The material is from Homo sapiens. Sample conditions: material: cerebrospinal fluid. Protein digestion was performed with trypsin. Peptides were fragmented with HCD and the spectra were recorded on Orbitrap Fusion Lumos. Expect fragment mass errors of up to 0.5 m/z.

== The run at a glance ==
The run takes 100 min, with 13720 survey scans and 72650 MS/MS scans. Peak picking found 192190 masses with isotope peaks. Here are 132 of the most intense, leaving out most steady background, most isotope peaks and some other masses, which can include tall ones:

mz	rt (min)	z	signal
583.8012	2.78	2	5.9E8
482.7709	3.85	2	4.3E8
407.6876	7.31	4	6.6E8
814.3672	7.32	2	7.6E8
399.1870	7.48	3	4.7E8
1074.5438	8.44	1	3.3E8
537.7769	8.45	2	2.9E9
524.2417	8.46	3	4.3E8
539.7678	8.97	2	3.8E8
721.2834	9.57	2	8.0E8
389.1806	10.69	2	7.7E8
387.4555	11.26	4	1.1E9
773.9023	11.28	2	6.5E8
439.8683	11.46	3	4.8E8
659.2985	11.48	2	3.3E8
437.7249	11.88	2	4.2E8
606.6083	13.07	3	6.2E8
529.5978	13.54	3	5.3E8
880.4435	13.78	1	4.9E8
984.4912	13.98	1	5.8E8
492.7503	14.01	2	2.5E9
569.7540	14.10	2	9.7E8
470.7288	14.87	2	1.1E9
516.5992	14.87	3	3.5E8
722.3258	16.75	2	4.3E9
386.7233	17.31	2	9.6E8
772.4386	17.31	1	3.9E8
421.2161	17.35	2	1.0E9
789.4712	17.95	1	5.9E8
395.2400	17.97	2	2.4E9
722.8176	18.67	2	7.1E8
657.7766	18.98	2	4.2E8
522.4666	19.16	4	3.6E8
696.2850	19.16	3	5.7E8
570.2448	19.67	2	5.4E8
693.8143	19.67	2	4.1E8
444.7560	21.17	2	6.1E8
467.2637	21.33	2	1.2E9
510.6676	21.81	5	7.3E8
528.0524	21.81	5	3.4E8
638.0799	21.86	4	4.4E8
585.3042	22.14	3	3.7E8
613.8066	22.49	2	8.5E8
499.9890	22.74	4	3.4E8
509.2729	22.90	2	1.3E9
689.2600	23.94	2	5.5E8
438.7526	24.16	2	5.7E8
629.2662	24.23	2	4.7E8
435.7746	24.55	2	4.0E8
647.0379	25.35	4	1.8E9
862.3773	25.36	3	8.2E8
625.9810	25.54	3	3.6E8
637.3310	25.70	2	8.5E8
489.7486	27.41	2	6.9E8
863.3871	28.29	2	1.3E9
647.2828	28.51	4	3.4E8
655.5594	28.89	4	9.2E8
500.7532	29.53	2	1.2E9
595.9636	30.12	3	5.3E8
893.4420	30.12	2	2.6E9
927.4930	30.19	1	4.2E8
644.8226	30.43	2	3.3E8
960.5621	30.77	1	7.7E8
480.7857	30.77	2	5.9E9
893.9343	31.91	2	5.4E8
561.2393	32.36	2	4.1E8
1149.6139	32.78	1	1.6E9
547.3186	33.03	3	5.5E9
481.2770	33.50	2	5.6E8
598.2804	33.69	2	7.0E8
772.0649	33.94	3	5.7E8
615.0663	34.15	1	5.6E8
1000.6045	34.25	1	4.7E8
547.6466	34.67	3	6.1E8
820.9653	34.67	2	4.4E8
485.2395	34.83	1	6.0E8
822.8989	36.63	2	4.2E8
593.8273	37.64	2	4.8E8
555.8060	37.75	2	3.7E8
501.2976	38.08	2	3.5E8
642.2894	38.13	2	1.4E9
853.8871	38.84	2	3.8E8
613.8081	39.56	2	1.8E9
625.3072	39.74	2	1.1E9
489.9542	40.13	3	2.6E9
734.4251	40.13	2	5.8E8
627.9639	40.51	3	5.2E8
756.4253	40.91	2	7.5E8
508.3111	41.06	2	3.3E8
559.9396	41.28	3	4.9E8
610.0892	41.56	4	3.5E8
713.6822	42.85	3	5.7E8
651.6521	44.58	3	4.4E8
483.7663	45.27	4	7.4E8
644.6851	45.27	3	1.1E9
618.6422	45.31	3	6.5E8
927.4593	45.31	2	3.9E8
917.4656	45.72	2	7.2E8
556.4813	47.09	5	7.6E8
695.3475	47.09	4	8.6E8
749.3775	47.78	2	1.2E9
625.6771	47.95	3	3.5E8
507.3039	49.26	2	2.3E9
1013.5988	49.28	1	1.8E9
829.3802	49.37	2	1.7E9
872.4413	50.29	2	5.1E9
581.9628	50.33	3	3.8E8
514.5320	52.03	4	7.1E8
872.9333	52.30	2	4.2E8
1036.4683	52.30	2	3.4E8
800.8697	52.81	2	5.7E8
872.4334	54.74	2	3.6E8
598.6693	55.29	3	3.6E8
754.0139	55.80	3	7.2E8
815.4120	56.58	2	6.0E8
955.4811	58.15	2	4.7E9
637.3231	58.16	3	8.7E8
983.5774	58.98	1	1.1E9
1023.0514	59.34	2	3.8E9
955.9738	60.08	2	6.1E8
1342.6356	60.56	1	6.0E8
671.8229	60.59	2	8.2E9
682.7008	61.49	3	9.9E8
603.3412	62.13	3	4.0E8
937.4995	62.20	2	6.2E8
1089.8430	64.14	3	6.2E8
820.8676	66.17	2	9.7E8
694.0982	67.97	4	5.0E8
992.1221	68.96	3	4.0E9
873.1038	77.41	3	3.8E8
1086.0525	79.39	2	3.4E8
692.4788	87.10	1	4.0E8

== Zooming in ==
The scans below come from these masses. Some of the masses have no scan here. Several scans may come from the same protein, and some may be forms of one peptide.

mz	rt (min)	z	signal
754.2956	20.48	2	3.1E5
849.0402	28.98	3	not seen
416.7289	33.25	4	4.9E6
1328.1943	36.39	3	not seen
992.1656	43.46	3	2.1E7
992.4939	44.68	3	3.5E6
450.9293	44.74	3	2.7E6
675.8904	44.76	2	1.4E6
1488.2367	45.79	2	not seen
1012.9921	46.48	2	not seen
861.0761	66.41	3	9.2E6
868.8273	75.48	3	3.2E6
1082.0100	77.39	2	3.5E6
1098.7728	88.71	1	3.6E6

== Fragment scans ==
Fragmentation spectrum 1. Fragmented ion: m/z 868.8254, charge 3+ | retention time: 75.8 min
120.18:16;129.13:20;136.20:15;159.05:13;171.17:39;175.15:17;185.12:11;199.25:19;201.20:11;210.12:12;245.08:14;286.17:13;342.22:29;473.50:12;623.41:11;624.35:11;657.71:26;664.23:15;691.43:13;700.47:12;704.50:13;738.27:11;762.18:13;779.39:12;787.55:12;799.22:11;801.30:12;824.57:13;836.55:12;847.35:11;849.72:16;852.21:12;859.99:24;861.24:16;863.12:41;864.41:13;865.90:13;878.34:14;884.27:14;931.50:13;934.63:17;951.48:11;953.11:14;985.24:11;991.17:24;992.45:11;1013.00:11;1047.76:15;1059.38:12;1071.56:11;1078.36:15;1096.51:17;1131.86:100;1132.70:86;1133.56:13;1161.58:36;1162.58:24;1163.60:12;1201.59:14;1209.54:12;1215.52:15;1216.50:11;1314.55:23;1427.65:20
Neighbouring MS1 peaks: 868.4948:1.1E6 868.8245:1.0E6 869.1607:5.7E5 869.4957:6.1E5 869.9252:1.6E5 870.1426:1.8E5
Likeliest peptide: ANRPFLVFIREVPLNTIIFMGR via the M+1 peak
Conf.: 80%
Alternative assignments: none of these [20%]
Source protein: Antithrombin-III (SERPINC1, P01008), if the peptide is right
Annotation: F immonium 120.18 | y(1) 175.15 | b(3) 342.22 | b(8)²⁺ 473.50 | y(5) 623.41 | b(15)²⁺ 884.27 | y(8) 951.48 | y(16)²⁺ 953.11 | b(17)²⁺ 991.17 | b(18)²⁺ 1047.76 | y(19)²⁺ 1131.86 | y(10) 1161.58 | y(10) iso1 1162.58 | b(21)²⁺ 1215.52

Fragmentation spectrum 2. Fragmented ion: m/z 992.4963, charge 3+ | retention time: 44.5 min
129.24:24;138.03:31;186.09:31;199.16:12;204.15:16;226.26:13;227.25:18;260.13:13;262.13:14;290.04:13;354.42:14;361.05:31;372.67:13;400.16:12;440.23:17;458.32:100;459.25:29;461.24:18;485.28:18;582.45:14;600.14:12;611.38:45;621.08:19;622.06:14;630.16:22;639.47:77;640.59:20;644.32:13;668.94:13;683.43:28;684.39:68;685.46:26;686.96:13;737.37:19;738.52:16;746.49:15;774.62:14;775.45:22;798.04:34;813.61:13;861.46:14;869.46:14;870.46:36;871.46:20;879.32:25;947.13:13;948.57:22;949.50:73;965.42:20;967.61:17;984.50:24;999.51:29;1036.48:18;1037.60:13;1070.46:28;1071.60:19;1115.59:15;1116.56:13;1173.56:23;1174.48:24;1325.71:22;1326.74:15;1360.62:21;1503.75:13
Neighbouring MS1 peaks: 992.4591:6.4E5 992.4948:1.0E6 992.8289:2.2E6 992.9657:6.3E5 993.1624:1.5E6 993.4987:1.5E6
Likeliest peptide: KPQSAVYSTGSNGILLC[Carbamidomethyl]EAEGEPQ[Deamidated]PTIK
Conf.: 95%
Source protein: Neural cell adhesion molecule L1-like protein (CHL1, O00533)
Annotation: b(2) 226.26 | y(2) 260.13 | y(4)-H2O 440.23 | y(4) 458.32 | y(4) iso1 459.25 | b(6) 611.38 | b(13)²⁺ 639.47 | y(6) 684.39 | y(6) iso1 685.46 | b(14)-H2O²⁺ 686.96 | b(8) 861.46 | y(16)-H2O²⁺ 869.46 | y(8) 870.46 | y(8) iso1 871.46 | y(9) 999.51 | y(10) 1070.46 | y(10) iso1 1071.60 | b(15) 1503.75

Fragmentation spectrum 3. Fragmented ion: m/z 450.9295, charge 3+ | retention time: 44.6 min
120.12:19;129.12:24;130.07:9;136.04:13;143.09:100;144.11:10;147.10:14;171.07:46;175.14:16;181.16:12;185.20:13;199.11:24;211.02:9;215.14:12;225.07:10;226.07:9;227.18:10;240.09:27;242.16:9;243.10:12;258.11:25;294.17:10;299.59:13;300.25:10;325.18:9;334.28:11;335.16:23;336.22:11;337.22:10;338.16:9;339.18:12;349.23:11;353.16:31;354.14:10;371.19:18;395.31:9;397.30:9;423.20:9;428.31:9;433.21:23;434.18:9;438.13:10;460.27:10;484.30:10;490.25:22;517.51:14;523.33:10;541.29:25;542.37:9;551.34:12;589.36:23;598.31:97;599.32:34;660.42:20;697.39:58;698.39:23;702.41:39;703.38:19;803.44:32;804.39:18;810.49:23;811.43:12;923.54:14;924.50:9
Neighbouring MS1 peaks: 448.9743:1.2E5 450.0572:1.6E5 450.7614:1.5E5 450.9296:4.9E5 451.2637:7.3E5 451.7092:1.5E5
Likeliest peptide: GLEQLLVGGSHLK
Conf.: 99%
Source protein: Collagen alpha-1(VI) chain (COL6A1, P12109)
Annotation: y(1)-H2O 129.12 | a(2) 143.09 | y(1) 147.10 | b(2) 171.07 | y(3)²⁺ 199.11 | y(2)-H2O 242.16 | y(6)²⁺ 299.59 | y(7)²⁺ 349.23 | y(3) 397.30 | y(4) 484.30 | y(5)-H2O or b(5)-H2O 523.33 | y(5) or b(5) 541.29 | y(6) 598.31 | y(6) iso1 599.32 | y(7) 697.39 | y(7) iso1 698.39 | y(8) or b(8) 810.49 | y(9) 923.54 | y(9) iso1 924.50

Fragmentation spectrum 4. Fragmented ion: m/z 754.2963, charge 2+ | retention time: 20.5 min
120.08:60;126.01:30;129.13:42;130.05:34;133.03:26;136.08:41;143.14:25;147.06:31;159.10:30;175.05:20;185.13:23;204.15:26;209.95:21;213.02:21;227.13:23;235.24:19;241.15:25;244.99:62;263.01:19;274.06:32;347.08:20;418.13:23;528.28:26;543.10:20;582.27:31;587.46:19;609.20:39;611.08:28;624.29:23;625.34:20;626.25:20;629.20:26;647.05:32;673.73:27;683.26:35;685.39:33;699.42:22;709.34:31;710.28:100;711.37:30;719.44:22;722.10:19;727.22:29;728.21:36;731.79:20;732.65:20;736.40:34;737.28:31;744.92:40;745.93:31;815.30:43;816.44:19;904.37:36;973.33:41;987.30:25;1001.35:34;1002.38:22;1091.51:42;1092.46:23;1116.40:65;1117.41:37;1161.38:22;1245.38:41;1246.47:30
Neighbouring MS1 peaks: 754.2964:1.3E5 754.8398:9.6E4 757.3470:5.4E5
Likeliest peptide: ESC[Carbamidomethyl]SASMMYQEGK
Conf.: 50%
Alternative assignments: none of these [50%]
Source protein: Antithrombin-III (SERPINC1, P01008), if the peptide is right
Annotation: y(1)-H2O 129.13 | Y immonium 136.08 | y(1) 147.06 | y(2) 204.15 | y(5) 624.29 | y(8) 973.33

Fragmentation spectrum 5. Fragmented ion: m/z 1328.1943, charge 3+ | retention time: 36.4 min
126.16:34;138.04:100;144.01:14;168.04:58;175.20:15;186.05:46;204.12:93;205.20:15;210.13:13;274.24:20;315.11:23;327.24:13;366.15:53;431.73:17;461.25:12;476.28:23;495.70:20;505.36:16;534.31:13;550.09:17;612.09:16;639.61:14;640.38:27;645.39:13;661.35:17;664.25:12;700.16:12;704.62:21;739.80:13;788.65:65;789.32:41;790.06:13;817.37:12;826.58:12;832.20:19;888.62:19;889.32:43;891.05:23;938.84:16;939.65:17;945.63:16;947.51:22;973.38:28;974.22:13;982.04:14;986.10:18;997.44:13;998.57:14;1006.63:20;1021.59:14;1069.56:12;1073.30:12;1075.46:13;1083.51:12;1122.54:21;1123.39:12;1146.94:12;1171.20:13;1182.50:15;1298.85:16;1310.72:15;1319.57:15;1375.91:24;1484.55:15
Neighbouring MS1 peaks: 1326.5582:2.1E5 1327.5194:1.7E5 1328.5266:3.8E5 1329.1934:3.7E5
Likeliest peptide: C[Carbamidomethyl]PGC[Carbamidomethyl]GQ[Deamidated]GVQAGC[Carbamidomethyl]PGGC[Carbamidomethyl]VEEEDGGSPAEGC[Carbamidomethyl]AEAEGC[Carbamidomethyl]LRR via the M+1 peak
Conf.: 70%
Alternative assignments: C[Carbamidomethyl]PGC[Carbamidomethyl]GQGVQ[Deamidated]AGC[Carbamidomethyl]PGGC[Carbamidomethyl]VEEEDGGSPAEGC[Carbamidomethyl]AEAEGC[Carbamidomethyl]LRR via the M+1 peak [20%]
Source protein: Insulin-like growth factor-binding protein 6 (IGFBP6, P24592)
Annotation (best match): y(1) 175.20 | b(3) 315.11 | y(8)²⁺ 495.70 | y(5) or b(6) 661.35 | b(7)-H2O 700.16 | y(13)²⁺ 739.80 | y(14)²⁺ 788.65 | a(8) 789.32 | b(8) 817.37 | y(17)²⁺ 889.32 | b(11) 1073.30 | y(20)²⁺ 1075.46

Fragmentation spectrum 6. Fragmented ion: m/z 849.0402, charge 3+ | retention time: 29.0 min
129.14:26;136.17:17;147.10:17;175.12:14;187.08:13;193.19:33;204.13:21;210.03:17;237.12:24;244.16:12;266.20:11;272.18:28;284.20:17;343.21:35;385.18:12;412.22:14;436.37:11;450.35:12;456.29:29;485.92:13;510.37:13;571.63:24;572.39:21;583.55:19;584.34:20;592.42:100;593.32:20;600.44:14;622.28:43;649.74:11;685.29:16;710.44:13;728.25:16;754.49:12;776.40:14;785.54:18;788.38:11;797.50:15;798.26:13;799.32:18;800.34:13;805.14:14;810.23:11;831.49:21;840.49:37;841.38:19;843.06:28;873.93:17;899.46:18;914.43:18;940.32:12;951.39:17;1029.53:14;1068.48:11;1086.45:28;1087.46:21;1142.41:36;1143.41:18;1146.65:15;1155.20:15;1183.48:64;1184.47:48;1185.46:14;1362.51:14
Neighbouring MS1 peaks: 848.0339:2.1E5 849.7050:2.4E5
Likeliest peptide: no confident match

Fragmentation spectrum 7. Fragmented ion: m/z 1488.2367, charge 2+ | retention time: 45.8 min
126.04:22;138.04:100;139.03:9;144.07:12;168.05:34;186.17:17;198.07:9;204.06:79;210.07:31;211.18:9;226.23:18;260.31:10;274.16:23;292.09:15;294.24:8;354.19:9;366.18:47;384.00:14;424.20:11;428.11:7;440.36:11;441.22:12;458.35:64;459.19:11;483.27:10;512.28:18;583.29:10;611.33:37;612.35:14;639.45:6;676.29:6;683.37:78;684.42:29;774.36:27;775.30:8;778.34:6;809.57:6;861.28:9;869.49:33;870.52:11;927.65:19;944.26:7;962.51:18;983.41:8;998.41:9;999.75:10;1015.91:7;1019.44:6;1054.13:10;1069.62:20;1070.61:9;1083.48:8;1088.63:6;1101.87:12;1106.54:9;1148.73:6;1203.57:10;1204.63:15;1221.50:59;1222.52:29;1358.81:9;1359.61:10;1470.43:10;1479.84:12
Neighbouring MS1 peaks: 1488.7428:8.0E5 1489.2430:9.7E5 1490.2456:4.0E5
Same neutral mass as scan 2, at another charge. A modification may sit on another residue here, which would move the fragments between the two sites. Recurring here: scan 2's b(2), b(6), y(2) and y(4).
Likeliest peptide: KPQSAVYSTGSN[Deamidated]GILLC[Carbamidomethyl]EAEGEPQPTIK
Conf.: 98%
Source protein: Neural cell adhesion molecule L1-like protein (CHL1, O00533)
Annotation: a(2) 198.07 | b(2) 226.23 | y(2) 260.31 | b(3) 354.19 | b(4)-NH3 424.20 | y(4)-H2O 440.36 | b(4) 441.22 | y(4) 458.35 | y(4) iso1 459.19 | b(5) 512.28 | a(6) 583.29 | b(6) 611.33 | b(6) iso1 612.35 | y(6) 683.37 | y(6) iso1 684.42 | b(7) 774.36 | b(7) iso1 775.30 | b(16)²⁺ 809.57 | y(8) 869.49 | y(8) iso1 870.52 | b(9) 962.51 | y(9) or y(19)-H2O²⁺ 998.41 | b(10) 1019.44 | b(20)²⁺ 1054.13 | y(10) 1069.62 | y(10) iso1 1070.61 | b(11)-H2O 1088.63 | y(21)²⁺ 1101.87 | b(11) 1106.54 | b(12)-H2O 1203.57 | b(12)-NH3 1204.63 | b(12) 1221.50 | b(12) iso1 1222.52 | b(26)²⁺ or y(12) 1358.81

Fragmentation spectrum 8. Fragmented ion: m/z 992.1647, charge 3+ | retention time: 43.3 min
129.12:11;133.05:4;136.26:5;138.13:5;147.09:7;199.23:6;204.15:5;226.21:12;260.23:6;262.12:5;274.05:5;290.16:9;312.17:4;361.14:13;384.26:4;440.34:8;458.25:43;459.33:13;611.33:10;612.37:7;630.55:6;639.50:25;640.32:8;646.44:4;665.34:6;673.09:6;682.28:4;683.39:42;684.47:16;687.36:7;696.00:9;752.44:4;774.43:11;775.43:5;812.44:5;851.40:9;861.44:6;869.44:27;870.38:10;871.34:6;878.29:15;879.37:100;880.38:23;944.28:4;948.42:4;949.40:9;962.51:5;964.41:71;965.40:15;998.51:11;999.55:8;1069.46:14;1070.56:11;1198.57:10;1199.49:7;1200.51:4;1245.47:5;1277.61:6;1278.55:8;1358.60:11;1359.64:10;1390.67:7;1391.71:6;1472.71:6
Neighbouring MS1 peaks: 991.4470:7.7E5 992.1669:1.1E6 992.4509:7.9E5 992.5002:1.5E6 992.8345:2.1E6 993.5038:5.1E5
Against scan 7, this peptide measures about 0.99 Da lighter. Shared peaks include scan 7's b(6), b(7), b(9), y(2), y(4), y(6), y(8) and y(10).
Likeliest peptide: KPQSAVYSTGSNGILLC[Carbamidomethyl]EAEGEPQPTIK
Conf.: 99%
Source protein: Neural cell adhesion molecule L1-like protein (CHL1, O00533)
Annotation: y(1)-H2O 129.12 | y(1) 147.09 | b(2) 226.21 | y(2) 260.23 | y(3) 361.14 | y(4)-H2O 440.34 | y(4) 458.25 | y(4) iso1 459.33 | b(6) 611.33 | b(13)²⁺ 639.50 | y(6)-H2O 665.34 | y(6) 683.39 | y(6) iso1 684.47 | b(14)²⁺ 696.00 | b(15)²⁺ 752.44 | b(7) 774.43 | b(7) iso1 775.43 | y(7) 812.44 | y(8)-H2O 851.40 | b(8) 861.44 | y(8) 869.44 | y(8) iso1 870.38 | y(16)²⁺ 878.29 | b(9) 962.51 | y(9) 998.51 | y(9) iso1 999.55 | y(10) 1069.46 | y(10) iso1 1070.56 | y(11) 1198.57 | y(11) iso1 1199.49 | b(13) 1277.61 | y(12) 1358.60 | y(12) iso1 1359.64 | b(14) 1390.67 | b(14) iso1 1391.71

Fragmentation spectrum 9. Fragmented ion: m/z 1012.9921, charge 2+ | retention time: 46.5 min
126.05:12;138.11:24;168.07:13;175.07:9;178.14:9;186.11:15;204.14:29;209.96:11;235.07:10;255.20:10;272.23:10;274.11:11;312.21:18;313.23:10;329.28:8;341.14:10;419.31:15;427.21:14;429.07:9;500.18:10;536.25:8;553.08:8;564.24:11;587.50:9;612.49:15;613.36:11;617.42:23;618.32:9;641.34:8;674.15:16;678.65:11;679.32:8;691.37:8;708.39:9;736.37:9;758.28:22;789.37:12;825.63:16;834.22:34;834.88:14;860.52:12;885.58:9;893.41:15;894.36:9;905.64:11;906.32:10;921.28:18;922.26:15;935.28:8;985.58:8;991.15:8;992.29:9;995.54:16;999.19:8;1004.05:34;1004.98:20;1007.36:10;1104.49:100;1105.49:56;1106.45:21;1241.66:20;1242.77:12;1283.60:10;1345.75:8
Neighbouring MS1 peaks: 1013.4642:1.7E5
Likeliest peptide: VNGSPVDN[Deamidated]HPFAGDVVFPR
Conf.: 65%
Alternative assignments: VN[Deamidated]GSPVDNHPFAGDVVFPR [30%]
The peaks do not settle the modification site.
Source protein: Neural cell adhesion molecule L1-like protein (CHL1, O00533)
Annotation (best match): y(1) 175.07 | a(2) 186.11 | y(2)-NH3 255.20 | y(2) 272.23 | b(4)-NH3 341.14 | y(3) 419.31 | a(5) 427.21 | b(6)-H2O 536.25 | y(10)²⁺ 553.08 | y(5) 617.42 | y(5) iso1 618.32 | a(7) 641.34 | y(13)²⁺ 736.37 | y(7) 789.37 | y(15)²⁺ 834.22 | y(8) 860.52 | a(9) 893.41 | precursor-H2O²⁺ 1004.05 | y(10) 1104.49 | y(10) iso1 1105.49 | y(11) 1241.66 | y(11) iso1 1242.77

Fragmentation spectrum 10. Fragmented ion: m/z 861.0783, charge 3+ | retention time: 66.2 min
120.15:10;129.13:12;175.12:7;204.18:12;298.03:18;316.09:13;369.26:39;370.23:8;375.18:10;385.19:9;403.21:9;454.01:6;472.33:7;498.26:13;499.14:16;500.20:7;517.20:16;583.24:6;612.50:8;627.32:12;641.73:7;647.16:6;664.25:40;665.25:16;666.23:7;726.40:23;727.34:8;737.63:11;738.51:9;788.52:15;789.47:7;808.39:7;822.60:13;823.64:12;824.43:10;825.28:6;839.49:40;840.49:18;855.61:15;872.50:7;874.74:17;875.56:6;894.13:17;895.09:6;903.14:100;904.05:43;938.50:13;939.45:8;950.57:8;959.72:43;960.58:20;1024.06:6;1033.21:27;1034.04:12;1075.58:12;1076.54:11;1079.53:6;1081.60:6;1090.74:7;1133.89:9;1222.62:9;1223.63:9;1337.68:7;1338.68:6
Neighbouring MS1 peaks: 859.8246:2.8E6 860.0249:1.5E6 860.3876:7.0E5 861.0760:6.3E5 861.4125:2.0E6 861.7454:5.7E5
Likeliest peptide: unassigned

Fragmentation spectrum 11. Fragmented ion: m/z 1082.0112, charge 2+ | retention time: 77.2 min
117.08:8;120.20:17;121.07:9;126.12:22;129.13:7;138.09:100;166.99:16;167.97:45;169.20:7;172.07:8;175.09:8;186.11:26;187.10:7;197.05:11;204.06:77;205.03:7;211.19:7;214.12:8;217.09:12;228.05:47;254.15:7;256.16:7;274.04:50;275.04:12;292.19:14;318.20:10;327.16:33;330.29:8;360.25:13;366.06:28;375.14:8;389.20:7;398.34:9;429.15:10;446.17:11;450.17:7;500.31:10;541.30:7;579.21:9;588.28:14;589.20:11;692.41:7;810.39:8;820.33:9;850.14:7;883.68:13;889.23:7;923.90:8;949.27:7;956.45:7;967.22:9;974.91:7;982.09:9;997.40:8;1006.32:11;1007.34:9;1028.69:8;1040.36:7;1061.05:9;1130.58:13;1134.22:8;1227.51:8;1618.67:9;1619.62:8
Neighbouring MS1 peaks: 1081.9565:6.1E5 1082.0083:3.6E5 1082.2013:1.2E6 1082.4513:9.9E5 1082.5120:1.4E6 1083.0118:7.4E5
Likeliest peptide: VQVAFPFDEYFQIECEAK
Conf.: 99%
Source protein: Neural cell adhesion molecule L1-like protein (CHL1, O00533)
Annotation: F immonium 120.20 | y(1)-H2O 129.13 | b(2)-NH3 211.19 | b(2) 228.05 | b(3) 327.16 | y(3)-NH3 330.29 | b(4) 398.34 | y(4) 450.17 | y(5) 579.21 | y(6) 692.41 | y(7) 820.33 | y(14)²⁺ 883.68 | y(8)-H2O 949.27 | y(8) 967.22 | y(9) 1130.58 | y(13) 1618.67 | y(13) iso1 1619.62

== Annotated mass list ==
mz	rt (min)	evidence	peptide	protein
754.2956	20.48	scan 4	ESC[Carbamidomethyl]SASMMYQEGK (uncertain)	SERPINC1, if the peptide is right
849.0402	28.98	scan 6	unlabelled	-
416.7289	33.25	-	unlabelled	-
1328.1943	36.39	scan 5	C[Carbamidomethyl]PGC[Carbamidomethyl]GQ[Deamidated]GVQAGC[Carbamidomethyl]PGGC[Carbamidomethyl]VEEEDGGSPAEGC[Carbamidomethyl]AEAEGC[Carbamidomethyl]LRR via the M+1 peak (uncertain)	IGFBP6
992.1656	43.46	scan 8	KPQSAVYSTGSNGILLC[Carbamidomethyl]EAEGEPQPTIK	CHL1
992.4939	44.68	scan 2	KPQSAVYSTGSNGILLC[Carbamidomethyl]EAEGEPQ[Deamidated]PTIK	CHL1
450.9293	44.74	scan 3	GLEQLLVGGSHLK	COL6A1
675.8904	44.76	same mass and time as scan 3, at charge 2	GLEQLLVGGSHLK	COL6A1
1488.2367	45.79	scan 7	KPQSAVYSTGSN[Deamidated]GILLC[Carbamidomethyl]EAEGEPQPTIK	CHL1
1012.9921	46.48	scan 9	VNGSPVDN[Deamidated]HPFAGDVVFPR (site uncertain)	CHL1
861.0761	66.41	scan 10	unlabelled	-
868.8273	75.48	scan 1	ANRPFLVFIREVPLNTIIFMGR via the M+1 peak (uncertain)	SERPINC1, if the peptide is right
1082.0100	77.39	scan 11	VQVAFPFDEYFQIECEAK	CHL1
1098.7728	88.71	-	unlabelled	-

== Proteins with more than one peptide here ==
- Scans 2, 7, 8, 9 and 11: 3 peptides of Neural cell adhesion molecule L1-like protein (CHL1, O00533). These scans cover residues 43-60, 336-363 and 366-384 of its 1208 residues.